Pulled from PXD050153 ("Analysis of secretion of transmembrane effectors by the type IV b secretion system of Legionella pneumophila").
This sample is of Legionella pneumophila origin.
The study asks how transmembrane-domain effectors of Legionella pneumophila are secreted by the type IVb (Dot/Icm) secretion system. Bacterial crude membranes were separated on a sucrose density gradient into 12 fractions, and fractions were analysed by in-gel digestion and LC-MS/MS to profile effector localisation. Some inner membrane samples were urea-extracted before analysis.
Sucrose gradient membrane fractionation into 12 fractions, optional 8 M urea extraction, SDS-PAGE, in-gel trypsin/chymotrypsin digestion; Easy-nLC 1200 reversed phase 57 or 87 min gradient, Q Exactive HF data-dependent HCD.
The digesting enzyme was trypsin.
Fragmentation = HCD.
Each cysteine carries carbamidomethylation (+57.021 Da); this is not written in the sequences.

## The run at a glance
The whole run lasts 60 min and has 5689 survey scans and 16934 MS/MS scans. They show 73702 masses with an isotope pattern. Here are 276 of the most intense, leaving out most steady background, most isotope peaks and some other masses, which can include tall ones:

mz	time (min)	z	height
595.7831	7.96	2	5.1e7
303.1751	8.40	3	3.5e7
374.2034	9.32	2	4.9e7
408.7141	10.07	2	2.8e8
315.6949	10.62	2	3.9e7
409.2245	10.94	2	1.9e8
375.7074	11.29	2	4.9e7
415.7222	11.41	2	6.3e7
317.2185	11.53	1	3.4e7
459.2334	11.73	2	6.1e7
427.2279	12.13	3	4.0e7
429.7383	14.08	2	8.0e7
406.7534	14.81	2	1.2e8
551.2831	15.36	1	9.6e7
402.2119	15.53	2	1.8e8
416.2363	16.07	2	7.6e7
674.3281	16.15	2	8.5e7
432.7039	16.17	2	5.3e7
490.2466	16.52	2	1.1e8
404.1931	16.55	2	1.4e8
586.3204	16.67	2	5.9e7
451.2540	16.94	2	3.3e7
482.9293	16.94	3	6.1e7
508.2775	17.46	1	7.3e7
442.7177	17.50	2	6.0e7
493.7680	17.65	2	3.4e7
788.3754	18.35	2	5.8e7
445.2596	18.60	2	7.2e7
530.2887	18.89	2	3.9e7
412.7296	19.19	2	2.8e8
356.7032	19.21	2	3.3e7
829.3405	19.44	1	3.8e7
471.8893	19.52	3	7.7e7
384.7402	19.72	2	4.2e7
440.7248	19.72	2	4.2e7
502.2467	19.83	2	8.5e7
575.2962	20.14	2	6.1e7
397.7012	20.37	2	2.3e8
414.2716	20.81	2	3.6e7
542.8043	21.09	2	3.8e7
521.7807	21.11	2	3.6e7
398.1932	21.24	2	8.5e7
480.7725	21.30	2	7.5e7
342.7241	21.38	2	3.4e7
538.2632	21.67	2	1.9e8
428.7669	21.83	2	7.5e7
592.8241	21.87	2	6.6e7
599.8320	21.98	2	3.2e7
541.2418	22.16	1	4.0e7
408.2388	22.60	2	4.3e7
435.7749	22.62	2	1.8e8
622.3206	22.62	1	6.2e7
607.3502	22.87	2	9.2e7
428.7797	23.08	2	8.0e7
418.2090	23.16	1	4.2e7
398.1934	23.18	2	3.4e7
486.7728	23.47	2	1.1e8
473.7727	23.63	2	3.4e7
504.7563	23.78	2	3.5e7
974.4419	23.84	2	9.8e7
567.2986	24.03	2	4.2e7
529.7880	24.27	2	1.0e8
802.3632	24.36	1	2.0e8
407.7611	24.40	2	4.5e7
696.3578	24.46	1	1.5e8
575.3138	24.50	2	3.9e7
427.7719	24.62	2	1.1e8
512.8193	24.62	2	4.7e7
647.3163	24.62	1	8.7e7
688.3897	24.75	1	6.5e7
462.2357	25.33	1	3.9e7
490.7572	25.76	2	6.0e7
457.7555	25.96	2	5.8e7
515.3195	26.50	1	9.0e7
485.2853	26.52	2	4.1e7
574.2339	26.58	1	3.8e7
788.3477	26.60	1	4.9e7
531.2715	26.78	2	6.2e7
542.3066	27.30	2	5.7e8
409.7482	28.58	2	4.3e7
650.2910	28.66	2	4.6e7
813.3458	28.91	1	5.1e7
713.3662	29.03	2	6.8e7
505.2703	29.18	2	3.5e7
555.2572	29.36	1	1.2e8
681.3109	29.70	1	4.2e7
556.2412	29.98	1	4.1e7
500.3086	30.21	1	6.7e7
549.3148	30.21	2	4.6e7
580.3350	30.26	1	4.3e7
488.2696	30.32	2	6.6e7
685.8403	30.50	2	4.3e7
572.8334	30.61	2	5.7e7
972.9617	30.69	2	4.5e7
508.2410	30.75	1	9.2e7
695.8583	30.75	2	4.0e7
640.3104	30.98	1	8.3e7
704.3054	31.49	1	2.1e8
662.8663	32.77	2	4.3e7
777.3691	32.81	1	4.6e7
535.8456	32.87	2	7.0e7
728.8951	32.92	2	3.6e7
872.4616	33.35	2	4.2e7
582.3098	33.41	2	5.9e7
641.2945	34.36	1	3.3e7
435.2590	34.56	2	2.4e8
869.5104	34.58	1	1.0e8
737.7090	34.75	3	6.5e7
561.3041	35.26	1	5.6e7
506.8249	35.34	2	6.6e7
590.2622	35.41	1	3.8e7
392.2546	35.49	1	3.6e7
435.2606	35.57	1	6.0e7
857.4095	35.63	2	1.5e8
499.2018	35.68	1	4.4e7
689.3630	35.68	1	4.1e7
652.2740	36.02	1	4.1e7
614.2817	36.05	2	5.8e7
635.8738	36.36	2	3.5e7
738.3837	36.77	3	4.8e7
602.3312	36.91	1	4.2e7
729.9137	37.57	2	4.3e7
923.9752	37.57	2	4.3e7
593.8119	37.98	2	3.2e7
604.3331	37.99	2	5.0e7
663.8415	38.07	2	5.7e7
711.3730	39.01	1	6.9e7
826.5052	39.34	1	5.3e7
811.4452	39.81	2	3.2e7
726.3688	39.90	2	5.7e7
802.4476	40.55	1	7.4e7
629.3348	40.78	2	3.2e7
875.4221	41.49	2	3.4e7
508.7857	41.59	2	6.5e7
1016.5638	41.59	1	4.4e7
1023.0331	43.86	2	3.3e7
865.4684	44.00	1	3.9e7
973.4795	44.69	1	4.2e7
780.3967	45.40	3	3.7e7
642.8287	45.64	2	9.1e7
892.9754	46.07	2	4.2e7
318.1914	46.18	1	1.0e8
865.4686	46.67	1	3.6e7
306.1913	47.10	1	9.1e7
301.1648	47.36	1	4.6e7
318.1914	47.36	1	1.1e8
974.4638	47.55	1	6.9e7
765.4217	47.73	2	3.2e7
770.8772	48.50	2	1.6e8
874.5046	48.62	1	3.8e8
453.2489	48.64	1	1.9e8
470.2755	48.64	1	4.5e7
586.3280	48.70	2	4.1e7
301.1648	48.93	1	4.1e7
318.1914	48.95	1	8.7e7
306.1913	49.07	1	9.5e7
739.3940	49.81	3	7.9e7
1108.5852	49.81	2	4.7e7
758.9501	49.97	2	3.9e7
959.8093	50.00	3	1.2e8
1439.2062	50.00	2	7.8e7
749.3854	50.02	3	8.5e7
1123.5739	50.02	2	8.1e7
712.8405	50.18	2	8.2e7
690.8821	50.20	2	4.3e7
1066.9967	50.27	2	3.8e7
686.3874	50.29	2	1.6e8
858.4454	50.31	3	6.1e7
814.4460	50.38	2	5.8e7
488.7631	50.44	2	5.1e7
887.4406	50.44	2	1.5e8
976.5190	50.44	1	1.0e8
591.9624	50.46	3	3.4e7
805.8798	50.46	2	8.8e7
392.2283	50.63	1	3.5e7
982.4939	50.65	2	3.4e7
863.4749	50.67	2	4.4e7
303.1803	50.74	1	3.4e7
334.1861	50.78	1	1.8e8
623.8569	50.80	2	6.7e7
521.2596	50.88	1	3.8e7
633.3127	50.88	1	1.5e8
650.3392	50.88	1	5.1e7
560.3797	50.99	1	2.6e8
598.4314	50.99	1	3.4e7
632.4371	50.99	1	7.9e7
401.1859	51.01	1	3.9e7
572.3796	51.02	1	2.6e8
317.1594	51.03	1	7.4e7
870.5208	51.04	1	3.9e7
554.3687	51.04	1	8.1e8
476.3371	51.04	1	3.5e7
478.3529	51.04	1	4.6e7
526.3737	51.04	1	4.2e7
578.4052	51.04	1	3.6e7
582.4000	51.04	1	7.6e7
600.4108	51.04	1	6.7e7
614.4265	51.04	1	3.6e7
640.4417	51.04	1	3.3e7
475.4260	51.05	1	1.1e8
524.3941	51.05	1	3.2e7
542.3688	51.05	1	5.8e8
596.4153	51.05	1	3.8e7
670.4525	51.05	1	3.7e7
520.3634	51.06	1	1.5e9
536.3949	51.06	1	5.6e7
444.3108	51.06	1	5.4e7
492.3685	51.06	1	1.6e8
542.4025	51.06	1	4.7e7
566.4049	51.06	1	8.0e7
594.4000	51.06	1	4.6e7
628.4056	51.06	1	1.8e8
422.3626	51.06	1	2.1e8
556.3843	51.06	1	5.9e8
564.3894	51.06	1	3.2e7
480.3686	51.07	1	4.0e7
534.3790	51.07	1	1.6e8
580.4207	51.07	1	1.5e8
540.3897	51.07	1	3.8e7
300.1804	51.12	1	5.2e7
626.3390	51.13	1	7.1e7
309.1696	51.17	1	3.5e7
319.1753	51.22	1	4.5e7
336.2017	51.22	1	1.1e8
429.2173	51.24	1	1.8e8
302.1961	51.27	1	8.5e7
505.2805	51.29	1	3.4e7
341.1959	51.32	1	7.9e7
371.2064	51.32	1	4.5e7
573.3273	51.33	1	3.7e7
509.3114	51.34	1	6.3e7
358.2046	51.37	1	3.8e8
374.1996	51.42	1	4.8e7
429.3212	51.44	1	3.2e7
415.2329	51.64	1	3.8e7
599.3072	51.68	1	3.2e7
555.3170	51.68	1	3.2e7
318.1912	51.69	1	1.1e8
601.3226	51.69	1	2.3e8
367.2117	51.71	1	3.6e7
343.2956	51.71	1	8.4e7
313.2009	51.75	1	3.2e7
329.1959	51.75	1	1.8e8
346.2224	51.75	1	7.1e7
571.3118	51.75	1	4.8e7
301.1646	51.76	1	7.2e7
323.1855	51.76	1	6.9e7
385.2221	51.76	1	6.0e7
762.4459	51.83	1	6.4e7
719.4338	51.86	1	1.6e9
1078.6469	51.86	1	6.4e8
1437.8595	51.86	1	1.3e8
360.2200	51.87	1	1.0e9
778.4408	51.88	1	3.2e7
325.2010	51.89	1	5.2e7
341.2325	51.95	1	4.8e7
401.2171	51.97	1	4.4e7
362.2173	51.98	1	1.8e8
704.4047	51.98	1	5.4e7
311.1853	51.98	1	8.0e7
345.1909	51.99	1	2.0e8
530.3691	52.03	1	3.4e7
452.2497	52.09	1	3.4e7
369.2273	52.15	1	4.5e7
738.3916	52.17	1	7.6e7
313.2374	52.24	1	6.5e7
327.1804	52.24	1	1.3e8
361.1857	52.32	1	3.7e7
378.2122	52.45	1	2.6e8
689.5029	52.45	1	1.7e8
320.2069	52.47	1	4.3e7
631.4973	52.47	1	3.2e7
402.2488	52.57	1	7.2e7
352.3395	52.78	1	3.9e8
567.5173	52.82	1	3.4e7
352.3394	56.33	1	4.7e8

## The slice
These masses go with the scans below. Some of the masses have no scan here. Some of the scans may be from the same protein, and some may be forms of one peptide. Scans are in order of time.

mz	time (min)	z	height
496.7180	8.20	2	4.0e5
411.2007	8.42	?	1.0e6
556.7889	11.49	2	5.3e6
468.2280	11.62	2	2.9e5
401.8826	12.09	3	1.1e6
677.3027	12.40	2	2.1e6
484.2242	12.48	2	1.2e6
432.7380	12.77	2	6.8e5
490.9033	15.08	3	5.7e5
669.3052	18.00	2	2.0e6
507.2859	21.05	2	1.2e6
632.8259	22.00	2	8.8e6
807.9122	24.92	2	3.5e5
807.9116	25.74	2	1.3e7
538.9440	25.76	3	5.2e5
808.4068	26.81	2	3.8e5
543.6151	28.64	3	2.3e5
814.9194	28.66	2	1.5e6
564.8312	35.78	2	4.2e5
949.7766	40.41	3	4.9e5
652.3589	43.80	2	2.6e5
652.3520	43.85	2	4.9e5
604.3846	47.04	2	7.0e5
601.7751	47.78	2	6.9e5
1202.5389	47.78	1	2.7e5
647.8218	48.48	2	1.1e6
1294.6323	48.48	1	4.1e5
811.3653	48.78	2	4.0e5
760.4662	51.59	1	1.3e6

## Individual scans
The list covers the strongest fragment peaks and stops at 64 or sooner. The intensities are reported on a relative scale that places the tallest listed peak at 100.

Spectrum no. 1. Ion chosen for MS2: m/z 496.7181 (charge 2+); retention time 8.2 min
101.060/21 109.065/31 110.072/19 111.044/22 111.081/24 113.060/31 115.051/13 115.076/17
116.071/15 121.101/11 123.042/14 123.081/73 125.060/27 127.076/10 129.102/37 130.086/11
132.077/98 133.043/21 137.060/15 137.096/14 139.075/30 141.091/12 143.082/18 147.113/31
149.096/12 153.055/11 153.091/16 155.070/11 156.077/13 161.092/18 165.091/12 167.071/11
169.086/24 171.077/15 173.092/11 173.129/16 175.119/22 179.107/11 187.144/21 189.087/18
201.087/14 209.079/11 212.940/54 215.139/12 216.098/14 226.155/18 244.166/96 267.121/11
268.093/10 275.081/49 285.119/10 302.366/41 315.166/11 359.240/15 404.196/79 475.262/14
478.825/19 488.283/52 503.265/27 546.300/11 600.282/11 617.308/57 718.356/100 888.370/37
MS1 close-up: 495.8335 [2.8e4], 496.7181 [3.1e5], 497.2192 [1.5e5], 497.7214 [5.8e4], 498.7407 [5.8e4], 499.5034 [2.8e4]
Peptide call: NCTNVCPK, probability 99%
Source protein: Succinate dehydrogenase iron-sulfur subunit (JBJ86_08280, A0AAN5PJA6)
Interpreted peaks: 129.102 (y1-H2O) | 130.086 (y1-NH3) | 133.043 (C(cam) immonium) | 147.113 (y1) | 226.155 (y2-H2O) | 244.166 (y2) | 275.081 (b2) | 315.166 (internal TNV) | 404.196 (y3) | 503.265 (y4) | 600.282 (y5-NH3) | 617.308 (y5) | 718.356 (y6)

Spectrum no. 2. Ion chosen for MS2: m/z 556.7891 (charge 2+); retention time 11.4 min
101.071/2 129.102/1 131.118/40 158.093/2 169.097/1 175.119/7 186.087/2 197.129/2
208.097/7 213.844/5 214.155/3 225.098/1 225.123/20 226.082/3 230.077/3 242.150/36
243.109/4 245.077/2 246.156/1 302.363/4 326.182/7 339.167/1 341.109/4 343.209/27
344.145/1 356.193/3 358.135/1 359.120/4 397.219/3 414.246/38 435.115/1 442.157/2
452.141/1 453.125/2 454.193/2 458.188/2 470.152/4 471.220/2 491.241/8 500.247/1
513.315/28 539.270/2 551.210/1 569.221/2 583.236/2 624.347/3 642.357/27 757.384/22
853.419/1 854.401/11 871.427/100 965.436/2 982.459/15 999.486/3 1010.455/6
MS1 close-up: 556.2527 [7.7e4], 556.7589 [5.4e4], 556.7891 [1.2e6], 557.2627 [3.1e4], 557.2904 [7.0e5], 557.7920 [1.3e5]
Peptide call: LQNDEVAPAR, probability 99%
Source protein: Succinate dehydrogenase iron-sulfur subunit (JBJ86_08280, A0AAN5PJA6)
Interpreted peaks: 101.071 (Q immonium) | 158.093 (y1-NH3) | 169.097 (internal AP) | 175.119 (y1) | 214.155 (a2) | 225.123 (b2-NH3) | 230.077 (internal ND) | 242.150 (b2) | 243.109 (internal QN) | 245.077 (internal DE) | 246.156 (y2) | 326.182 (y3-NH3) | 339.167 (b3-NH3) | 341.109 (internal NDE-H2O) | 343.209 (y3) | 344.145 (internal DEV) | 356.193 (b3) | 358.135 (internal QND) | 359.120 (internal NDE) | 397.219 (y4-NH3) | 414.246 (y4) | 454.193 (b4-NH3) | 458.188 (internal NDEV) | 471.220 (b4) | 491.241 (y9-H2O++) | 500.247 (y9++) | 513.315 (y5) | 583.236 (b5-NH3) | 624.347 (y6-H2O) | 642.357 (y6) | 757.384 (y7) | 853.419 (y8-H2O) | 854.401 (y8-NH3) | 871.427 (y8) | 982.459 (y9-NH3) | 999.486 (y9)

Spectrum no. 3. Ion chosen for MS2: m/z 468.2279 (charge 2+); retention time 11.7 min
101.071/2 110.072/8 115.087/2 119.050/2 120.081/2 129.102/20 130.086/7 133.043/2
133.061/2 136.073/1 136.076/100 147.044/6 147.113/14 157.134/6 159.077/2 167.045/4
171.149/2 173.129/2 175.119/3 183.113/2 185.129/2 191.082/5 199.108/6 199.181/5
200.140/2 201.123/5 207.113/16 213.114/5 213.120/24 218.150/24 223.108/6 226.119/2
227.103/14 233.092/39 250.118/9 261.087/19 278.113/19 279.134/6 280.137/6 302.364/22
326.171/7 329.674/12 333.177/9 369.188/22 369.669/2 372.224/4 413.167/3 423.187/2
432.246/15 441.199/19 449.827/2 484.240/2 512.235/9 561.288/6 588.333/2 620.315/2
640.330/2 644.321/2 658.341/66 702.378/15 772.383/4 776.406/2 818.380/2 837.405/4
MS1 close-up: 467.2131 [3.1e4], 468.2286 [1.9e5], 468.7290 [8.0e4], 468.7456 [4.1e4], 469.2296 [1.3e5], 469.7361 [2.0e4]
Peptide call: YNPEVDAK, probability 99%
Source protein: Succinate dehydrogenase iron-sulfur subunit (JBJ86_08280, A0AAN5PJA6)
Interpreted peaks: 129.102 (y1-H2O) | 130.086 (y1-NH3) | 136.076 (Y immonium) | 147.113 (y1) | 199.108 (internal PE-CO) | 200.140 (y2-H2O) | 201.123 (y2-NH3) | 218.150 (y2) | 227.103 (internal PE) | 250.118 (a2) | 261.087 (b2-NH3) | 278.113 (b2) | 326.171 (internal PEV) | 329.674 (y6++) | 333.177 (y3) | 432.246 (y4) | 441.199 (internal PEVD) | 512.235 (internal PEVDA) | 561.288 (y5) | 640.330 (y6-H2O) | 658.341 (y6) | 772.383 (y7)

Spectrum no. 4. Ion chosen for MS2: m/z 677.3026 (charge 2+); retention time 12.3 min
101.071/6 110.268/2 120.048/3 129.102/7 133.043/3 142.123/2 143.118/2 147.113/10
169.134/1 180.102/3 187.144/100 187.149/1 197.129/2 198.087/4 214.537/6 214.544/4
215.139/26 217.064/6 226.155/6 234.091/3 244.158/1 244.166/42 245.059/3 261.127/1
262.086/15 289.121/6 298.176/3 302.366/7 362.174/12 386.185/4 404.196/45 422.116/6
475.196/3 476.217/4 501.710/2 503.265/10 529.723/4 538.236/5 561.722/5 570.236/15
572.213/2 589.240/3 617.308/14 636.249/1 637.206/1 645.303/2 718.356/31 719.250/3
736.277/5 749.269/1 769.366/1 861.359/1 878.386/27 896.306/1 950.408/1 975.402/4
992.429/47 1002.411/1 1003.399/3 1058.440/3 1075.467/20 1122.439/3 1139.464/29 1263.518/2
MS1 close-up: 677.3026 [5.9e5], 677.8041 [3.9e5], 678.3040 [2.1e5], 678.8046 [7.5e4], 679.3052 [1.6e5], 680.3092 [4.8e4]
Against scan 1, the neutral mass is about 361.17 Da heavier. Recurring here: scan 1's y1, y2, y3, y4, y5 and y6. Moved by the same mass: scan 1's b2 to 636.249 (b5 here).
Peptide call: TIM[Oxidation]NCTNVCPK, probability 99%
Source protein: Succinate dehydrogenase iron-sulfur subunit (JBJ86_08280, A0AAN5PJA6)
Interpreted peaks: 129.102 (y1-H2O) | 133.043 (C(cam) immonium) | 147.113 (y1) | 187.144 (a2) | 197.129 (b2-H2O) | 215.139 (b2) | 226.155 (y2-H2O) | 234.091 (internal M[Oxidation]N-CO) | 244.166 (y2) | 261.127 (internal IM[Oxidation]) | 262.086 (internal M[Oxidation]N) | 298.176 (b3-CH4SO) | 362.174 (b3) | 386.185 (y3-H2O) | 404.196 (y3) | 422.116 (internal M[Oxidation]NC) | 475.196 (internal CTNV) | 476.217 (b4) | 503.265 (y4) | 538.236 (y9-CH4SO++) | 561.722 (y9-NH3++) | 570.236 (y9++) | 617.308 (y5) | 636.249 (b5) | 645.303 (p-CH4SO++) | 718.356 (y6) | 861.359 (y7-NH3) | 878.386 (y7) | 950.408 (b8) | 975.402 (y8-NH3) | 992.429 (y8) | 1075.467 (y9-CH4SO) | 1122.439 (y9-NH3) | 1139.464 (y9)

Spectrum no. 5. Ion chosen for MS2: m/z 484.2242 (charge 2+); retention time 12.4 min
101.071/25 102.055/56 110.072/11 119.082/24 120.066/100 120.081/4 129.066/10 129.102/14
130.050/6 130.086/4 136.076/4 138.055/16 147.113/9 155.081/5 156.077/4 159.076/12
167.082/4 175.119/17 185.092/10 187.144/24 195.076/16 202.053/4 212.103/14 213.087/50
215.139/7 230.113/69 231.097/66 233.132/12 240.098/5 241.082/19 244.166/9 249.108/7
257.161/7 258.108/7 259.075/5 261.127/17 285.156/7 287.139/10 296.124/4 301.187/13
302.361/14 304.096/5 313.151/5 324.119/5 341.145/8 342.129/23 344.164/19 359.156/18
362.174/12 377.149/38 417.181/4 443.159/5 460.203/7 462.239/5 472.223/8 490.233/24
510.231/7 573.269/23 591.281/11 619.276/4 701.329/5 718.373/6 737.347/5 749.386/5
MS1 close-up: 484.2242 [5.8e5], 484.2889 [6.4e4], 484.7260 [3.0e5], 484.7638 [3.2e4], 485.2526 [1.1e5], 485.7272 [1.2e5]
Peptide call: TQM[Oxidation]LTQET, probability 99%
Source protein: Succinate dehydrogenase iron-sulfur subunit (JBJ86_08280, A0AAN5PJA6)
Interpreted peaks: 101.071 (Q immonium) | 102.055 (y1-H2O) | 120.066 (y1) | 187.144 (internal LT-CO) | 212.103 (b2-H2O) | 213.087 (b2-NH3) | 215.139 (internal LT) | 230.113 (b2) | 231.097 (y2-H2O) | 233.132 (internal M[Oxidation]L-CO) | 240.098 (internal QE-H2O) | 249.108 (y2) | 258.108 (internal QE) | 261.127 (internal M[Oxidation]L) | 313.151 (b3-CH4SO) | 344.164 (internal M[Oxidation]LT-H2O) | 359.156 (y3-H2O) | 362.174 (internal M[Oxidation]LT) | 377.149 (b3) | 460.203 (y4-H2O) | 462.239 (a4) | 472.223 (b4-H2O) | 490.233 (b4) | 573.269 (b5-H2O) | 591.281 (b5) | 701.329 (b6-H2O)

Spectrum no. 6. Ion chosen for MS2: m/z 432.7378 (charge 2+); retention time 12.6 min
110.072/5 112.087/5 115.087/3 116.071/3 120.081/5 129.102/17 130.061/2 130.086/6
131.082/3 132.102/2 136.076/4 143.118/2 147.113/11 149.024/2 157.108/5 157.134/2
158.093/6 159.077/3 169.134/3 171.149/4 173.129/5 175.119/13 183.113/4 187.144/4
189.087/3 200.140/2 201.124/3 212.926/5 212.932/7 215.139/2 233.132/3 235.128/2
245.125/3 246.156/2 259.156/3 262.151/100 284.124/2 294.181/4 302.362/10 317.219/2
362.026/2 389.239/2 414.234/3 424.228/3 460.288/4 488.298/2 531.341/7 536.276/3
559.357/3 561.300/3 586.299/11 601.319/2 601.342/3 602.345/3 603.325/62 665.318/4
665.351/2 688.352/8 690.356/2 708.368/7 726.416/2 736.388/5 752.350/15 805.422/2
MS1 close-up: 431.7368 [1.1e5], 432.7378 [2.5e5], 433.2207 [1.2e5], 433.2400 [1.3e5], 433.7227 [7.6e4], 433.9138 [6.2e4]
Peptide call: RFLADSR, probability 99%
Source protein: Succinate dehydrogenase iron-sulfur subunit (JBJ86_08280, A0AAN5PJA6)
Interpreted peaks: 112.087 (R-NH3 immonium) | 120.081 (F immonium) | 157.108 (y1-H2O) | 158.093 (y1-NH3) | 175.119 (y1) | 245.125 (y2-NH3) | 262.151 (y2) | 424.228 (p-NH3++) | 488.298 (b4) | 561.300 (y5) | 586.299 (b5-NH3) | 603.325 (b5) | 690.356 (b6) | 708.368 (y6)

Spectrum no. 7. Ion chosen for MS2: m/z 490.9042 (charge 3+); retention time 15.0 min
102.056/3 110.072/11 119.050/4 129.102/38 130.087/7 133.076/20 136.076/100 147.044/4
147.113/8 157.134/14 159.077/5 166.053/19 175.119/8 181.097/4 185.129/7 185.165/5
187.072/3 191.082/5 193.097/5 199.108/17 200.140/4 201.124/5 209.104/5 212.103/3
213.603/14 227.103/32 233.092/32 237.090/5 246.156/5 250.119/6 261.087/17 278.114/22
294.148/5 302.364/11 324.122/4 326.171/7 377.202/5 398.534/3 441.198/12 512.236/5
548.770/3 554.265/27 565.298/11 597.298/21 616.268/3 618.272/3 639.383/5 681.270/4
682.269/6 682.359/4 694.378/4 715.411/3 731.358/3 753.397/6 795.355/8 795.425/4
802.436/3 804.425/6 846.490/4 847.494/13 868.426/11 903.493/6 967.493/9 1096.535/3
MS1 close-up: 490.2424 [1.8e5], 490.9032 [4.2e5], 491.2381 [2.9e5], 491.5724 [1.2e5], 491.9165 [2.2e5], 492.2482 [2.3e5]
Against scan 3, this peptide measures about 535.25 Da heavier. Recurring here: scan 3's b2 and y1. Moved by the same mass, divided by the ion's charge: that scan's y2 to 753.397 (y6 here), y3 to 868.426 (y7 here), y4 to 967.493 (y8 here), y5 to 1096.535 (y9 here), y6++ to 597.298 (y10++ here).
Peptide call: YNPEVDAKPYM[Oxidation]K, probability 99%
Source protein: Succinate dehydrogenase iron-sulfur subunit (JBJ86_08280, A0AAN5PJA6)
Interpreted peaks: 102.056 (E immonium) | 129.102 (y1-H2O) | 130.087 (y1-NH3) | 136.076 (Y immonium) | 147.113 (y1) | 250.119 (a2) | 261.087 (b2-NH3) | 278.114 (b2) | 294.148 (y2) | 326.171 (internal PEV) | 377.202 (y6++) | 398.534 (y10+++) | 441.198 (internal PEVD) | 512.236 (internal PEVDA) | 548.770 (y9++) | 554.265 (y4) | 565.298 (y10-CH4SO++) | 597.298 (y10++) | 682.359 (y5) | 753.397 (y6) | 804.425 (y7-CH4SO) | 868.426 (y7) | 903.493 (y8-CH4SO) | 967.493 (y8) | 1096.535 (y9)

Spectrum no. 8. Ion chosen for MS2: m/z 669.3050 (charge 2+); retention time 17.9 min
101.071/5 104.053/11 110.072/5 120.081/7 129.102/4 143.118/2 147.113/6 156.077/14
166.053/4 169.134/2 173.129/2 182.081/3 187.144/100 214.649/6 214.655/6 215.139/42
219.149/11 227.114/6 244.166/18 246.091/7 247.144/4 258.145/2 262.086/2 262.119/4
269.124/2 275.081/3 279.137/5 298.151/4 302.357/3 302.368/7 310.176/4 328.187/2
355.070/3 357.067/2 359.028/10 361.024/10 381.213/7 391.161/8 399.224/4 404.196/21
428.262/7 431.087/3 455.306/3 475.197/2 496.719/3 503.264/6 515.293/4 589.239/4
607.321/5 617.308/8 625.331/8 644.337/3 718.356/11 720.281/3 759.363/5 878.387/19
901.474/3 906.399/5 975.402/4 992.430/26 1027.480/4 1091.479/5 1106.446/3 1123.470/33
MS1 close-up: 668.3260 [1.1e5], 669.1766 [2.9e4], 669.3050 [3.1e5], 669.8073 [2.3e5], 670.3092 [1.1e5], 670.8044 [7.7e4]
Compared with scan 4, this peptide measures about 16.00 Da lighter. Recurring here: scan 4's y1, y2, y3, y4, y5, y6, y7 and y8. Shifted by that mass: that scan's y9 to 1123.470.
Peptide call: TIMNCTNVCPK, probability 99%
Source protein: Succinate dehydrogenase iron-sulfur subunit (JBJ86_08280, A0AAN5PJA6)
Interpreted peaks: 104.053 (M immonium) | 129.102 (y1-H2O) | 147.113 (y1) | 187.144 (a2) | 215.139 (b2) | 244.166 (y2) | 246.091 (internal MN) | 262.086 (internal CT) | 275.081 (internal NC) | 404.196 (y3) | 475.197 (internal CTNV) | 496.719 (y8++) | 503.264 (y4) | 617.308 (y5) | 718.356 (y6) | 878.387 (y7) | 975.402 (y8-NH3) | 992.430 (y8) | 1106.446 (y9-NH3) | 1123.470 (y9)

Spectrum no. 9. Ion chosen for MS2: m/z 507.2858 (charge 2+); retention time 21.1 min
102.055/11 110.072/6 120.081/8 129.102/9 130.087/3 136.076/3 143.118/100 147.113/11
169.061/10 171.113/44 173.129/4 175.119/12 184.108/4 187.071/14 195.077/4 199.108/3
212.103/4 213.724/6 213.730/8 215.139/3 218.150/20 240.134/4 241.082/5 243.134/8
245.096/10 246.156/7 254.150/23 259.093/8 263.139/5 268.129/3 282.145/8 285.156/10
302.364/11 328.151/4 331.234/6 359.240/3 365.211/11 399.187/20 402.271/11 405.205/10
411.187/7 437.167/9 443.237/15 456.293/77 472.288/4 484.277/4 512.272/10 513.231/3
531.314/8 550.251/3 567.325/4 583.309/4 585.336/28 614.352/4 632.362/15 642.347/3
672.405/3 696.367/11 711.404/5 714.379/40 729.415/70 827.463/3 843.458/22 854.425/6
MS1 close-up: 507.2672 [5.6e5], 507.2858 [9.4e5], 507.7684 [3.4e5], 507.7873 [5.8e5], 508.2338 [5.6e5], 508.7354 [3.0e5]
Peptide call: GLNPTQ[Deamidated]AIAK, probability 99%
Source protein: Succinate dehydrogenase iron-sulfur subunit (JBJ86_08280, A0AAN5PJA6)
Interpreted peaks: 129.102 (y1-H2O) | 130.087 (y1-NH3) | 143.118 (a2) | 147.113 (y1) | 171.113 (b2) | 184.108 (internal NP-CO) | 199.108 (internal PT) | 212.103 (internal NP) | 218.150 (y2) | 268.129 (b3-NH3) | 285.156 (b3) | 328.151 (internal PTQ[Deamidated]) | 331.234 (y3) | 365.211 (y7++) | 399.187 (internal PTQ[Deamidated]A) | 402.271 (y4) | 512.272 (internal PTQ[Deamidated]AI) | 531.314 (y5) | 583.309 (internal PTQ[Deamidated]AIA) | 614.352 (y6-H2O) | 632.362 (y6) | 711.404 (y7-H2O) | 729.415 (y7) | 843.458 (y8)

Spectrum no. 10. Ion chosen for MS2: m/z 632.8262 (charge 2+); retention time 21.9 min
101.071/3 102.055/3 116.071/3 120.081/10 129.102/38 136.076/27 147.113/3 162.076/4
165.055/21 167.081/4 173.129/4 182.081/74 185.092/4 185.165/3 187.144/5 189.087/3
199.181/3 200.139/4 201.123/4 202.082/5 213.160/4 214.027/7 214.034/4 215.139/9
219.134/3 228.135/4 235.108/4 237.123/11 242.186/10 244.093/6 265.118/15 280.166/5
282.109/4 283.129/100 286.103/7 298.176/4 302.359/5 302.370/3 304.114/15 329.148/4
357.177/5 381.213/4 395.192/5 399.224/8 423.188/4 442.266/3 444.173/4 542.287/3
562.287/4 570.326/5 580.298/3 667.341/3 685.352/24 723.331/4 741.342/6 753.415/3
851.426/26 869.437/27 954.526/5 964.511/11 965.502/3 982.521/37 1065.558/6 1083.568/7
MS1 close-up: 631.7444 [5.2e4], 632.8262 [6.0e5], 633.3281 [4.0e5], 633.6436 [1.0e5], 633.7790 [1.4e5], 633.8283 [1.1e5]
Peptide call: LKAEQDPSITY, probability 98%
Source protein: Succinate dehydrogenase iron-sulfur subunit (JBJ86_08280, A0AAN5PJA6)
Interpreted peaks: 101.071 (Q immonium) | 102.055 (E immonium) | 136.076 (Y immonium) | 167.081 (internal PS-H2O) | 173.129 (internal SI-CO) | 182.081 (y1) | 185.092 (internal PS) | 187.144 (internal IT-CO) | 200.139 (internal KA) | 201.123 (internal SI) | 215.139 (internal IT) | 242.186 (b2) | 244.093 (internal QD) | 265.118 (y2-H2O) | 280.166 (internal PSI-H2O) | 283.129 (y2) | 298.176 (internal PSI) | 329.148 (internal AEQ) | 399.224 (internal PSIT) | 442.266 (b4) | 444.173 (internal AEQD) | 542.287 (b10++) | 562.287 (y5-H2O) | 570.326 (b5) | 580.298 (y5) | 667.341 (b6-H2O) | 685.352 (b6) | 851.426 (b8-H2O) | 869.437 (b8) | 954.526 (a9) | 964.511 (b9-H2O) | 965.502 (b9-NH3) | 982.521 (b9) | 1065.558 (b10-H2O) | 1083.568 (b10)

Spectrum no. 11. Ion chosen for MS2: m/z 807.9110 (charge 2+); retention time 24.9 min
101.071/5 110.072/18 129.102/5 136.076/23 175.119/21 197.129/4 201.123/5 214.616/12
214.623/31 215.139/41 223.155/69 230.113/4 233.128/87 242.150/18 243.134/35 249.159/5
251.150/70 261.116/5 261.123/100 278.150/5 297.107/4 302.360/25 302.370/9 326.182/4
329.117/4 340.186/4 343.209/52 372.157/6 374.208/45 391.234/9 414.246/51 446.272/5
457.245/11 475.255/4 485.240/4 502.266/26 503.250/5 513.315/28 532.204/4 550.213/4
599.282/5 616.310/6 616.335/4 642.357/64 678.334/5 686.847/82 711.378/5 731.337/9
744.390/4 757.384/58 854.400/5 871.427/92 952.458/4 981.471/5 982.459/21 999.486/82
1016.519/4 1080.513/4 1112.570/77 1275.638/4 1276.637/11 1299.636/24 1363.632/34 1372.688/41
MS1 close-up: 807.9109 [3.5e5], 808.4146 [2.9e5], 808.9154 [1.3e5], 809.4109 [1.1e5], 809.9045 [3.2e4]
Compared with scan 2, this peptide measures about 502.24 Da heavier. Recurring here: scan 2's y1, y3, y4, y5, y6, y7, y8 and y9. Shifted by that mass: scan 2's b2 to 744.390 (b6 here).
Peptide call: IEPYLQNDEVAPAR, probability 99%
Source protein: Succinate dehydrogenase iron-sulfur subunit (JBJ86_08280, A0AAN5PJA6)
Interpreted peaks: 101.071 (Q immonium) | 136.076 (Y immonium) | 175.119 (y1) | 215.139 (a2) | 233.128 (internal PY-CO) | 242.150 (internal LQ) | 243.134 (b2) | 261.123 (internal PY) | 326.182 (y3-NH3) | 340.186 (b3) | 343.209 (y3) | 374.208 (internal PYL) | 414.246 (y4) | 475.255 (a4) | 485.240 (b4-H2O) | 502.266 (internal PYLQ) | 503.250 (b4) | 513.315 (y5) | 616.310 (internal PYLQN) | 616.335 (b5) | 642.357 (y6) | 678.334 (y12-NH3++) | 686.847 (y12++) | 731.337 (internal PYLQND) | 744.390 (b6) | 757.384 (y7) | 854.400 (y8-NH3) | 871.427 (y8) | 981.471 (y9-H2O) | 982.459 (y9-NH3) | 999.486 (y9) | 1112.570 (y10) | 1275.638 (y11) | 1372.688 (y12)

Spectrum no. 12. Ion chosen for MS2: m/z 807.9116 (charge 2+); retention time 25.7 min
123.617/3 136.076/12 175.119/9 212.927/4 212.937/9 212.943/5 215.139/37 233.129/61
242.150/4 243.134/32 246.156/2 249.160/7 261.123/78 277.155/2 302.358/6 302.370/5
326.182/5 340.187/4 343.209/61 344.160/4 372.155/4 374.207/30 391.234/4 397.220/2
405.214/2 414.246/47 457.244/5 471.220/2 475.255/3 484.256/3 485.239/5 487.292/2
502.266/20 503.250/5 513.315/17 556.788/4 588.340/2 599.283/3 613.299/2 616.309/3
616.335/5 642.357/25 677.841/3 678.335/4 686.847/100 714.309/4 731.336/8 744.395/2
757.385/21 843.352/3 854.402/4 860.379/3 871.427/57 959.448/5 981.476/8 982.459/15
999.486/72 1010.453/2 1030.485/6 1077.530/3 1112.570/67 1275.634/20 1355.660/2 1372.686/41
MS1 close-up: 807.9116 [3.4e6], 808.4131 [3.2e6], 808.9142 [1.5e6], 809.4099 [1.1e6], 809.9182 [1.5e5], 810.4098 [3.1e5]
Same precursor as scan 11. The peaks in common include that scan's y6, y7, y8, y9, y10, y11, y12 and y12++.
Peptide call: IEPYLQNDEVAPAR, probability 99%
Source protein: Succinate dehydrogenase iron-sulfur subunit (JBJ86_08280, A0AAN5PJA6)
Interpreted peaks: 136.076 (Y immonium) | 175.119 (y1) | 215.139 (a2) | 233.129 (internal PY-CO) | 242.150 (internal LQ) | 243.134 (b2) | 246.156 (y2) | 249.160 (internal YL-CO) | 261.123 (internal PY) | 277.155 (internal YL) | 326.182 (y3-NH3) | 340.187 (b3) | 343.209 (y3) | 374.207 (internal PYL) | 397.220 (y4-NH3) | 405.214 (internal YLQ) | 414.246 (y4) | 471.220 (internal LQND) | 475.255 (a4) | 485.239 (b4-H2O) | 502.266 (internal PYLQ) | 503.250 (b4) | 513.315 (y5) | 556.788 (y10++) | 588.340 (a5) | 616.309 (internal PYLQN) | 616.335 (b5) | 642.357 (y6) | 677.841 (y12-H2O++) | 678.335 (y12-NH3++) | 686.847 (y12++) | 731.336 (internal PYLQND) | 744.395 (b6) | 757.385 (y7) | 854.402 (y8-NH3) | 871.427 (y8) | 981.476 (y9-H2O) | 982.459 (y9-NH3) | 999.486 (y9) | 1112.570 (y10) | 1275.634 (y11) | 1355.660 (y12-NH3) | 1372.686 (y12)

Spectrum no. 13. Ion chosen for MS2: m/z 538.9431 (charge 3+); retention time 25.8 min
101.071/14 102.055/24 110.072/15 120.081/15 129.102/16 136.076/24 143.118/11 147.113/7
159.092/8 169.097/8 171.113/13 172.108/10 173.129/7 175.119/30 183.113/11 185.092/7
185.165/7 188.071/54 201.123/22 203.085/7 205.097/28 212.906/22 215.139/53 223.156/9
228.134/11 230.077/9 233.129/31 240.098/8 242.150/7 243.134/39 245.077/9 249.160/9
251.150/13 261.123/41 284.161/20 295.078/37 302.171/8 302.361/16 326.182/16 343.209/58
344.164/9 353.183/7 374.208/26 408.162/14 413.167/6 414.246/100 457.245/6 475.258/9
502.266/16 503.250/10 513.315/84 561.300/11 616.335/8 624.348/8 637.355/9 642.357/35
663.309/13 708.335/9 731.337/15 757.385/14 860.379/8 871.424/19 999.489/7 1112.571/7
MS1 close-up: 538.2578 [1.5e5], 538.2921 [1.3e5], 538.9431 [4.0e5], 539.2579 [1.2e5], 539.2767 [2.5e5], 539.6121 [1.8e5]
The same neutral mass as scan 11, in a different charge state. Shared peaks include that scan's y3, y4, y5, y6, y7, y8, y9 and y10.
Peptide call: IEPYLQNDEVAPAR, probability 99%
Source protein: Succinate dehydrogenase iron-sulfur subunit (JBJ86_08280, A0AAN5PJA6)
Interpreted peaks: 101.071 (Q immonium) | 102.055 (E immonium) | 136.076 (Y immonium) | 143.118 (internal VA-CO) | 169.097 (internal AP) | 171.113 (internal VA) | 172.108 (y3++) | 175.119 (y1) | 215.139 (a2) | 230.077 (internal ND) | 233.129 (internal PY-CO) | 242.150 (internal LQ) | 243.134 (b2) | 245.077 (internal DE) | 261.123 (internal PY) | 326.182 (y3-NH3) | 343.209 (y3) | 374.208 (internal PYL) | 414.246 (y4) | 475.258 (a4) | 502.266 (internal PYLQ) | 503.250 (b4) | 513.315 (y5) | 616.335 (b5) | 624.348 (y6-H2O) | 642.357 (y6) | 731.337 (internal PYLQND) | 757.385 (y7) | 871.424 (y8) | 999.489 (y9) | 1112.571 (y10)

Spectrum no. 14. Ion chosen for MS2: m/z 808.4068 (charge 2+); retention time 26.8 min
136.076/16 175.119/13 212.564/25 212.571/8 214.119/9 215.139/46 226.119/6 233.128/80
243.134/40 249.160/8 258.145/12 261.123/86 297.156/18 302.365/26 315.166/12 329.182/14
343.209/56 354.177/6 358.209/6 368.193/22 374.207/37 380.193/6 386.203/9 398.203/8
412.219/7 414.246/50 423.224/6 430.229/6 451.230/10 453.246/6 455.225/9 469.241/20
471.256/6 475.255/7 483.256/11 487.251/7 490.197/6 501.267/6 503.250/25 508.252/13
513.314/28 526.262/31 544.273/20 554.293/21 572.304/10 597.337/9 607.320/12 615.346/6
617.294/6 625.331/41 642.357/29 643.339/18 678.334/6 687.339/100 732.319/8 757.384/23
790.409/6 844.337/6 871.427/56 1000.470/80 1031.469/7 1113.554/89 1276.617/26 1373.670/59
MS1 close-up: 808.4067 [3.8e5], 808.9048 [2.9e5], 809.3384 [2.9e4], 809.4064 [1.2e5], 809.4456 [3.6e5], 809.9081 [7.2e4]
Compared with scan 12, the neutral mass is about 0.99 Da heavier. Shared peaks include that scan's b4, y1, y3, y4, y5, y6, y7 and y8. Moved by the same mass, divided by the ion's charge: that scan's y9 to 1000.470, y10 to 1113.554, y11 to 1276.617, y12 to 1373.670, y12++ to 687.339.
Peptide call: IEPYLQ[Deamidated]NDEVAPAR, probability 99%
Source protein: Succinate dehydrogenase iron-sulfur subunit (JBJ86_08280, A0AAN5PJA6)
Interpreted peaks: 136.076 (Y immonium) | 175.119 (y1) | 215.139 (a2) | 233.128 (internal PY-CO) | 243.134 (b2) | 261.123 (internal PY) | 343.209 (y3) | 374.207 (internal PYL) | 414.246 (y4) | 475.255 (a4) | 503.250 (b4) | 513.314 (y5) | 617.294 (internal PYLQ[Deamidated]N) | 625.331 (y6-NH3) | 642.357 (y6) | 678.334 (y12-H2O++) | 687.339 (y12++) | 732.319 (internal PYLQ[Deamidated]ND) | 757.384 (y7) | 871.427 (y8) | 1000.470 (y9) | 1113.554 (y10) | 1276.617 (y11) | 1373.670 (y12)

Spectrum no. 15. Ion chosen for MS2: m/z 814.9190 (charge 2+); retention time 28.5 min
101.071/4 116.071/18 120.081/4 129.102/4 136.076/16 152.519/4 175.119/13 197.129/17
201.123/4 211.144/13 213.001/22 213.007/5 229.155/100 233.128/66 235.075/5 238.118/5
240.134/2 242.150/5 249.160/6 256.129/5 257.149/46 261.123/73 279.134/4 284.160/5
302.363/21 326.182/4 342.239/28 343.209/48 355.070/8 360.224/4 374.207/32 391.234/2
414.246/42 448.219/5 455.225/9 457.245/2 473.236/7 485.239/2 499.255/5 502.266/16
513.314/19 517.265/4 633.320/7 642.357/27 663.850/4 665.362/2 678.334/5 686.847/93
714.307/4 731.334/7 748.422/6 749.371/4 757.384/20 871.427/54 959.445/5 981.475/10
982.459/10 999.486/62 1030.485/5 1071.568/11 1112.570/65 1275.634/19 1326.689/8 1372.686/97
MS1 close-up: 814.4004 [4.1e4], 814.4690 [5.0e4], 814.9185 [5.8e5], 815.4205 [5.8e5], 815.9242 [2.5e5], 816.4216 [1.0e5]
Against scan 12, the neutral mass is about 14.01 Da heavier. Shared peaks include that scan's y6, y7, y8, y9, y10, y11, y12 and y12++. Shifted by that mass: that scan's b2 to 257.149, b4 to 517.265.
Peptide call: IE[Methyl]PYLQNDEVAPAR, probability 90%
Source protein: Succinate dehydrogenase iron-sulfur subunit (JBJ86_08280, A0AAN5PJA6)
Interpreted peaks: 101.071 (Q immonium) | 136.076 (Y immonium) | 175.119 (y1) | 229.155 (a2) | 233.128 (internal PY-CO) | 240.134 (internal APA) | 242.150 (internal LQ) | 257.149 (b2) | 261.123 (internal PY) | 326.182 (y3-NH3) | 343.209 (y3) | 374.207 (internal PYL) | 414.246 (y4) | 499.255 (b4-H2O) | 502.266 (internal PYLQ) | 513.314 (y5) | 517.265 (b4) | 642.357 (y6) | 678.334 (y12-NH3++) | 686.847 (y12++) | 731.334 (internal PYLQND) | 749.371 (y13-H2O++) | 757.384 (y7) | 871.427 (y8) | 981.475 (y9-H2O) | 982.459 (y9-NH3) | 999.486 (y9) | 1112.570 (y10) | 1275.634 (y11) | 1372.686 (y12)

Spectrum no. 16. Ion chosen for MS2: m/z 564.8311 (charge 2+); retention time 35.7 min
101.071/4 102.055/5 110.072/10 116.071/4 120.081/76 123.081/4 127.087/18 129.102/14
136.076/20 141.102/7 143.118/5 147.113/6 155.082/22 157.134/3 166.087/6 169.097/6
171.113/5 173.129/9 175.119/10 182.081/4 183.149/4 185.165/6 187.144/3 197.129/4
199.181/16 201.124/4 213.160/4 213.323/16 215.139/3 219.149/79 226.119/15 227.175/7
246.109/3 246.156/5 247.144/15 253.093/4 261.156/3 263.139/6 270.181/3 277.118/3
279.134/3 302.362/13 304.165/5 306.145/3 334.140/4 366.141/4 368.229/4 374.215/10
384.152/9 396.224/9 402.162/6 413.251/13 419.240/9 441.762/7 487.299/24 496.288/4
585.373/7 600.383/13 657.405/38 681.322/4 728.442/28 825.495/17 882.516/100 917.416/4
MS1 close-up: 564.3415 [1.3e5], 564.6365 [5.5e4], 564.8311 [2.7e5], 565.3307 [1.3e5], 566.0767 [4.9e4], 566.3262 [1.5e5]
Peptide call: FVGPAGLLQAR, probability 99%
Source protein: Succinate dehydrogenase iron-sulfur subunit (JBJ86_08280, A0AAN5PJA6)
Interpreted peaks: 101.071 (Q immonium) | 120.081 (F immonium) | 127.087 (internal GP-CO) | 141.102 (internal PA-CO) | 143.118 (internal GL-CO) | 155.082 (internal GP) | 169.097 (internal PA) | 171.113 (internal GL) | 175.119 (y1) | 199.181 (internal LL-CO) | 219.149 (a2) | 226.119 (internal GPA) | 227.175 (internal LL) | 246.156 (y2) | 247.144 (b2) | 304.165 (b3) | 374.215 (y3) | 413.251 (y8++) | 441.762 (y9++) | 487.299 (y4) | 600.383 (y5) | 657.405 (y6) | 728.442 (y7) | 825.495 (y8) | 882.516 (y9)

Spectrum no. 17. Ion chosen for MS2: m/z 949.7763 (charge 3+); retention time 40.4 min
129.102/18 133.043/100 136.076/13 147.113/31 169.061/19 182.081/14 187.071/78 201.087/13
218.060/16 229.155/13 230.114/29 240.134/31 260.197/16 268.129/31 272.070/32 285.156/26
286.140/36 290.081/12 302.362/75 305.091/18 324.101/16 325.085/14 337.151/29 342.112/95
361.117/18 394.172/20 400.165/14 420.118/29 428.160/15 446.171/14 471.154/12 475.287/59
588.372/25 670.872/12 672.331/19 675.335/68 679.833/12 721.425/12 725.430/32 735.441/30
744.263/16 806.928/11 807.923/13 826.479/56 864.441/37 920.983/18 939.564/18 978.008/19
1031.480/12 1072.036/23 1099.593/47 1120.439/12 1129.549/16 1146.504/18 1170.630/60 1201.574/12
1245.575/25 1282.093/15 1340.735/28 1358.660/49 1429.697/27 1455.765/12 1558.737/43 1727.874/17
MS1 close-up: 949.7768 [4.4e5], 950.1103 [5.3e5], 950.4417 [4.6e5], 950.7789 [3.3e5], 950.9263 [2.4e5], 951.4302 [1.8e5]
Peptide call: EGVCGSDGMNINGTN[Deamidated]GLACITHISQLK, probability 35%; alternatively EGVCGSDGMNIN[Deamidated]GTNGLACITHISQLK, probability 30%; alternatively EGVCGSDGMNIN[Deamidated]GTNGLACITHLSQLK, probability 30%
Source protein: Succinate dehydrogenase iron-sulfur subunit (JBJ86_08280, A0AAN5PJA6)
Interpreted peaks, assuming the first: 129.102 (y1-H2O) | 133.043 (C(cam) immonium) | 147.113 (y1) | 169.061 (b2-H2O) | 187.071 (b2) | 218.060 (internal CG) | 260.197 (y2) | 268.129 (b3-H2O) | 285.156 (internal ING) | 286.140 (b3) | 305.091 (internal CGS) | 420.118 (internal CGSD) | 428.160 (b4-H2O) | 446.171 (b4) | 475.287 (y4) | 588.372 (y5) | 670.872 (y12++) | 725.430 (y6) | 744.263 (b8-H2O) | 826.479 (y7) | 864.441 (y16++) | 920.983 (y17++) | 939.564 (y8) | 978.008 (y18++) | 1072.036 (y20++) | 1099.593 (y9) | 1120.439 (b11) | 1129.549 (y21++) | 1170.630 (y10) | 1201.574 (y23++) | 1340.735 (y12) | 1455.765 (y13) | 1727.874 (y16)

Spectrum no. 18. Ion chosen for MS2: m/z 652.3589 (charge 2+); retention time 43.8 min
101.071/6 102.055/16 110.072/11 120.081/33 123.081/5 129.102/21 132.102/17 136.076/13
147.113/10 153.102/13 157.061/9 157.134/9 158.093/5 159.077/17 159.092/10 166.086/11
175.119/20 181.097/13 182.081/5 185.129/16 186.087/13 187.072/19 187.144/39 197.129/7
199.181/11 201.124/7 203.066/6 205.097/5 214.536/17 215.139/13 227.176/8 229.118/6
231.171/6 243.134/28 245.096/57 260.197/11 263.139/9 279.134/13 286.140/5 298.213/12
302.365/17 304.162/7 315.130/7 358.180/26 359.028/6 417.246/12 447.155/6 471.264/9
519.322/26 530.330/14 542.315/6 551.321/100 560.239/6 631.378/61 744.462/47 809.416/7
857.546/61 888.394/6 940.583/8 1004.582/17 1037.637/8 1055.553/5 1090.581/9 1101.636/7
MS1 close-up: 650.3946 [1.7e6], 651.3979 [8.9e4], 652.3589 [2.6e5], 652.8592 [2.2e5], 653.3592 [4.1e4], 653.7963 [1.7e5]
Peptide call: SDPM[Oxidation]LLTLLER, probability 90%
Source protein: Succinate dehydrogenase iron-sulfur subunit (JBJ86_08280, A0AAN5PJA6)
Interpreted peaks: 102.055 (E immonium) | 158.093 (y1-NH3) | 175.119 (y1) | 203.066 (b2) | 304.162 (y2) | 358.180 (internal PM[Oxidation]L) | 417.246 (y3) | 447.155 (b4) | 471.264 (internal PM[Oxidation]LL) | 519.322 (y9-CH4SO++) | 530.330 (y4) | 542.315 (y9-H2O++) | 551.321 (y9++) | 560.239 (b5) | 631.378 (y5) | 744.462 (y6) | 857.546 (y7) | 940.583 (y8-CH4SO) | 1004.582 (y8) | 1037.637 (y9-CH4SO) | 1101.636 (y9)

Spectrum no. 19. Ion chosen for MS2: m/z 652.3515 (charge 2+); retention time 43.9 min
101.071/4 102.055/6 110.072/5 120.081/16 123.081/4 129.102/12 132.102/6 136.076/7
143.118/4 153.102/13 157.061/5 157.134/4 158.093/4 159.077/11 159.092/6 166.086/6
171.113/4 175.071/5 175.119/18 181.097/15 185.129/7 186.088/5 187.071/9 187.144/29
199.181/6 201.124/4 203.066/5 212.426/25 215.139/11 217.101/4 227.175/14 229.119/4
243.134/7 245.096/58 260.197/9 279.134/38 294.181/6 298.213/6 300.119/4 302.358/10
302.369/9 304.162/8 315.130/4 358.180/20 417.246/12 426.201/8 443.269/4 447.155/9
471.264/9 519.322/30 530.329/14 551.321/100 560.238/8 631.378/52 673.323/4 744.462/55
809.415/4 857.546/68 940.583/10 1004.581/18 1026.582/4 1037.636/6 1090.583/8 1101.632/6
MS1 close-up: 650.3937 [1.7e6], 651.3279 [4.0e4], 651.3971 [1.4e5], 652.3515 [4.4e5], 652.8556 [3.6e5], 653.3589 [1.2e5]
The same precursor as scan 18 and at about the same time. Recurring here: that scan's y3, y4, y5, y6, y7, y8, y9 and y9++.
Peptide call: SDPM[Oxidation]LLTLLER, probability 99%
Source protein: Succinate dehydrogenase iron-sulfur subunit (JBJ86_08280, A0AAN5PJA6)
Interpreted peaks: 102.055 (E immonium) | 158.093 (y1-NH3) | 175.071 (a2) | 175.119 (y1) | 187.144 (internal LT-CO) | 199.181 (internal LL-CO) | 203.066 (b2) | 215.139 (internal LT) | 217.101 (internal PM[Oxidation]-CO) | 227.175 (internal LL) | 243.134 (internal LE) | 245.096 (internal PM[Oxidation]) | 300.119 (b3) | 304.162 (y2) | 358.180 (internal PM[Oxidation]L) | 417.246 (y3) | 447.155 (b4) | 471.264 (internal PM[Oxidation]LL) | 519.322 (y9-CH4SO++) | 530.329 (y4) | 551.321 (y9++) | 560.238 (b5) | 631.378 (y5) | 673.323 (b6) | 744.462 (y6) | 857.546 (y7) | 940.583 (y8-CH4SO) | 1004.581 (y8) | 1037.636 (y9-CH4SO) | 1101.632 (y9)

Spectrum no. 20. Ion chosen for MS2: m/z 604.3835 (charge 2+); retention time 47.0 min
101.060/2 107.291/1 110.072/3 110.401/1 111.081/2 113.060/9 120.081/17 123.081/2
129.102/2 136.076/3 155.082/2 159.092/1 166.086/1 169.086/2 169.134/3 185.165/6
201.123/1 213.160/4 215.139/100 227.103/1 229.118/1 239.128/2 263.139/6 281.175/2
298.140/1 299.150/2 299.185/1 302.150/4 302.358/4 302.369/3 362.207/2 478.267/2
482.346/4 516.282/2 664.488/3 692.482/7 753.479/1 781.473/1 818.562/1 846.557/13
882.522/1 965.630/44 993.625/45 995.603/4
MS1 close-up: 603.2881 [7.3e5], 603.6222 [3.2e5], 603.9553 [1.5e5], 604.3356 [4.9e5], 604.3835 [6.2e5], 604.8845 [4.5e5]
Peptide call: IVIRPLPGFPV, probability 99%
Source protein: Succinate dehydrogenase iron-sulfur subunit (JBJ86_08280, A0AAN5PJA6)
Interpreted peaks: 120.081 (F immonium) | 155.082 (internal PG) | 185.165 (a2) | 213.160 (b2) | 215.139 (y2) | 302.150 (internal PGF) | 362.207 (y3) | 482.346 (b4) | 516.282 (y5) | 664.488 (a6) | 692.482 (b6) | 818.562 (a8) | 846.557 (b8) | 882.522 (y8) | 965.630 (a9) | 993.625 (b9) | 995.603 (y9)

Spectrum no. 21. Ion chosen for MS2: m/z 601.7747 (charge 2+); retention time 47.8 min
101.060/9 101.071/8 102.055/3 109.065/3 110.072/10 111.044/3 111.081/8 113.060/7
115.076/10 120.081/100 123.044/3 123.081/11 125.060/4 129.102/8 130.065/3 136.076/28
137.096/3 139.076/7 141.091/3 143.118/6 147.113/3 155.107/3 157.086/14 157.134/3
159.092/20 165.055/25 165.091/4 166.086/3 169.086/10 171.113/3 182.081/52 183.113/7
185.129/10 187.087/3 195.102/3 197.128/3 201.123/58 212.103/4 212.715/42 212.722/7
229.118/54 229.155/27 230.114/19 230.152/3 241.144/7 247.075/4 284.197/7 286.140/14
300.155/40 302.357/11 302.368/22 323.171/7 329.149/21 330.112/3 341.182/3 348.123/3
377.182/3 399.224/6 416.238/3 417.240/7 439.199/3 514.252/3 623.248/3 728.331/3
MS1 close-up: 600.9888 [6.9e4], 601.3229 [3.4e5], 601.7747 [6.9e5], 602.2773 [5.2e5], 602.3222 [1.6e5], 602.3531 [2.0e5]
Peptide call: DLAVDMTQFY, probability 99%
Source protein: Succinate dehydrogenase iron-sulfur subunit (JBJ86_08280, A0AAN5PJA6)
Interpreted peaks: 101.071 (Q immonium) | 120.081 (F immonium) | 136.076 (Y immonium) | 143.118 (internal AV-CO) | 157.134 (internal LA-CO) | 171.113 (internal AV) | 182.081 (y1) | 185.129 (internal LA) | 201.123 (a2) | 212.103 (internal TQ-H2O) | 229.118 (b2) | 230.114 (internal TQ) | 247.075 (internal DM) | 284.197 (internal LAV) | 286.140 (internal AVD) | 300.155 (b3) | 329.149 (y2) | 330.112 (internal DMT-H2O) | 348.123 (internal DMT) | 377.182 (internal TQF) | 399.224 (b4) | 439.199 (y3-H2O) | 514.252 (b5) | 728.331 (b7-H2O)

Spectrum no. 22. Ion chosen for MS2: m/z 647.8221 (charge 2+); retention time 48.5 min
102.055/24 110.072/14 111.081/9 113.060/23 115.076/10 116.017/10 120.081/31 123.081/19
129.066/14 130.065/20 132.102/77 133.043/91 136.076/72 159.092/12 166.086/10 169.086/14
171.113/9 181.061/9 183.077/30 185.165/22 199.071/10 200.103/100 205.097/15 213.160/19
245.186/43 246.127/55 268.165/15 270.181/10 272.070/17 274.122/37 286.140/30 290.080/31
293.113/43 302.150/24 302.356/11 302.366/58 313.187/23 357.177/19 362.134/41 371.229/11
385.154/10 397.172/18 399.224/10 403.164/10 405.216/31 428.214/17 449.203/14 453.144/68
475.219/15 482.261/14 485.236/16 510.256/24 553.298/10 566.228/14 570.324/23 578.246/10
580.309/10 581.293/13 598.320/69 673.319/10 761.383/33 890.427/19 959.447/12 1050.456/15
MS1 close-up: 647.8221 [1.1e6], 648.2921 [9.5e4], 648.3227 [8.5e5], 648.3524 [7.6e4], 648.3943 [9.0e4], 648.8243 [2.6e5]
Peptide call: AQLDGLYECIL, probability 99%
Source protein: Succinate dehydrogenase iron-sulfur subunit (JBJ86_08280, A0AAN5PJA6)
Interpreted peaks: 102.055 (E immonium) | 132.102 (y1) | 133.043 (C(cam) immonium) | 136.076 (Y immonium) | 183.077 (b2-NH3) | 200.103 (b2) | 245.186 (y2) | 286.140 (internal LDG) | 313.187 (b3) | 357.177 (internal QLD) | 385.154 (internal ECI-H2O) | 399.224 (internal LDGL) | 403.164 (internal ECI) | 405.216 (y3) | 428.214 (b4) | 449.203 (internal DGLY) | 453.144 (internal YEC) | 485.236 (b5) | 566.228 (internal LYEC) | 570.324 (a6) | 580.309 (b6-H2O) | 581.293 (b6-NH3) | 598.320 (b6) | 761.383 (b7) | 890.427 (b8) | 1050.456 (b9)

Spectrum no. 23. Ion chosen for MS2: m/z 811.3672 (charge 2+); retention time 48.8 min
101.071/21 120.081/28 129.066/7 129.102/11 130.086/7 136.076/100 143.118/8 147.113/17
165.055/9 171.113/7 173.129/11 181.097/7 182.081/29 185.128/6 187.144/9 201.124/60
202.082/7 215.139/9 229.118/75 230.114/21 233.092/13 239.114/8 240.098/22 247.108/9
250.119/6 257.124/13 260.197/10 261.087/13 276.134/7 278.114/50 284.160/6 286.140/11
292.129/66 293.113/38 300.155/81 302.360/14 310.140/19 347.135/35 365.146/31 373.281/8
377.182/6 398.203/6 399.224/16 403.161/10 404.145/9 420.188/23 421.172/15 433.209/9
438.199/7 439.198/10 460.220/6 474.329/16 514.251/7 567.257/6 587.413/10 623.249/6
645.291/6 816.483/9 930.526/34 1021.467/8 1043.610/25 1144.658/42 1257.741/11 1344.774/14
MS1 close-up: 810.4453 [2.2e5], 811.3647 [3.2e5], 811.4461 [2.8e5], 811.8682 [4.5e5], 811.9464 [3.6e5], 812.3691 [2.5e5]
Against scan 21, the neutral mass is about 419.18 Da heavier. Shared peaks include that scan's b2, b3, b4, b5 and y1.
Peptide call: DLAVDMTQFYQQY, probability 99%
Source protein: Succinate dehydrogenase iron-sulfur subunit (JBJ86_08280, A0AAN5PJA6)
Interpreted peaks: 101.071 (Q immonium) | 120.081 (F immonium) | 136.076 (Y immonium) | 143.118 (internal AV-CO) | 171.113 (internal AV) | 182.081 (y1) | 185.128 (internal LA) | 201.124 (a2) | 229.118 (b2) | 230.114 (internal TQ) | 257.124 (internal QQ) | 276.134 (internal QF) | 286.140 (internal AVD) | 292.129 (y2-H2O) | 293.113 (y2-NH3) | 300.155 (b3) | 310.140 (y2) | 377.182 (internal TQF) | 399.224 (b4) | 420.188 (y3-H2O) | 421.172 (y3-NH3) | 438.199 (y3) | 439.198 (internal QFY) | 514.251 (b5) | 567.257 (internal QFYQ) | 645.291 (b6) | 1021.467 (b9)

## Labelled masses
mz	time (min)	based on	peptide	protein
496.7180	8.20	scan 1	NCTNVCPK	Succinate dehydrogenase iron-sulfur subunit (A0AAN5PJA6)
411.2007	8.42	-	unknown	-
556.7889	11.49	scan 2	LQNDEVAPAR	Succinate dehydrogenase iron-sulfur subunit (A0AAN5PJA6)
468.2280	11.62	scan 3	YNPEVDAK	Succinate dehydrogenase iron-sulfur subunit (A0AAN5PJA6)
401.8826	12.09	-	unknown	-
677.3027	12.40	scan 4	TIM[Oxidation]NCTNVCPK	Succinate dehydrogenase iron-sulfur subunit (A0AAN5PJA6)
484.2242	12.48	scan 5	TQM[Oxidation]LTQET	Succinate dehydrogenase iron-sulfur subunit (A0AAN5PJA6)
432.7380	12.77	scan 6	RFLADSR	Succinate dehydrogenase iron-sulfur subunit (A0AAN5PJA6)
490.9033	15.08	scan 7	YNPEVDAKPYM[Oxidation]K	Succinate dehydrogenase iron-sulfur subunit (A0AAN5PJA6)
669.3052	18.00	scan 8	TIMNCTNVCPK	Succinate dehydrogenase iron-sulfur subunit (A0AAN5PJA6)
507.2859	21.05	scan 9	GLNPTQ[Deamidated]AIAK	Succinate dehydrogenase iron-sulfur subunit (A0AAN5PJA6)
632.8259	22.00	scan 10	LKAEQDPSITY	Succinate dehydrogenase iron-sulfur subunit (A0AAN5PJA6)
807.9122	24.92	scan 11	IEPYLQNDEVAPAR	Succinate dehydrogenase iron-sulfur subunit (A0AAN5PJA6)
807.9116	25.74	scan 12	IEPYLQNDEVAPAR	Succinate dehydrogenase iron-sulfur subunit (A0AAN5PJA6)
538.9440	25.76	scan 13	IEPYLQNDEVAPAR	Succinate dehydrogenase iron-sulfur subunit (A0AAN5PJA6)
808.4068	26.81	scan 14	IEPYLQ[Deamidated]NDEVAPAR	Succinate dehydrogenase iron-sulfur subunit (A0AAN5PJA6)
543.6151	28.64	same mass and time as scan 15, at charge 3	IE[Methyl]PYLQNDEVAPAR	Succinate dehydrogenase iron-sulfur subunit (A0AAN5PJA6)
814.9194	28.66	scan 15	IE[Methyl]PYLQNDEVAPAR	Succinate dehydrogenase iron-sulfur subunit (A0AAN5PJA6)
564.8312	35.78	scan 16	FVGPAGLLQAR	Succinate dehydrogenase iron-sulfur subunit (A0AAN5PJA6)
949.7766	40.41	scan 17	EGVCGSDGMNINGTN[Deamidated]GLACITHISQLK (site uncertain)	Succinate dehydrogenase iron-sulfur subunit (A0AAN5PJA6)
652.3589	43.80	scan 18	SDPM[Oxidation]LLTLLER	Succinate dehydrogenase iron-sulfur subunit (A0AAN5PJA6)
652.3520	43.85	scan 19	SDPM[Oxidation]LLTLLER	Succinate dehydrogenase iron-sulfur subunit (A0AAN5PJA6)
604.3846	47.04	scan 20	IVIRPLPGFPV	Succinate dehydrogenase iron-sulfur subunit (A0AAN5PJA6)
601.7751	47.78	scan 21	DLAVDMTQFY	Succinate dehydrogenase iron-sulfur subunit (A0AAN5PJA6)
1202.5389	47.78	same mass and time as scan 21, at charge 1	DLAVDMTQFY	Succinate dehydrogenase iron-sulfur subunit (A0AAN5PJA6)
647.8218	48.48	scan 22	AQLDGLYECIL	Succinate dehydrogenase iron-sulfur subunit (A0AAN5PJA6)
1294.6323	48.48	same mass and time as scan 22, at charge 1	AQLDGLYECIL	Succinate dehydrogenase iron-sulfur subunit (A0AAN5PJA6)
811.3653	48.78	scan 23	DLAVDMTQFYQQY	Succinate dehydrogenase iron-sulfur subunit (A0AAN5PJA6)
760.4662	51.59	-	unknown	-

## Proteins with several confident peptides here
- Scans 1, 2, 3, 4, 5, 6, 7, 8, 9, 10, 11, 12, 13, 14, 15, 16, 17, 18, 19, 20, 21, 22 and 23: 17 peptides of Succinate dehydrogenase iron-sulfur subunit (JBJ86_08280, A0AAN5PJA6). These scans cover residues 14-25, 35-56, 62-88, 92-102, 105-117, 120-133, 143-153, 171-188, 210-230 and 233-240 of its 240 residues.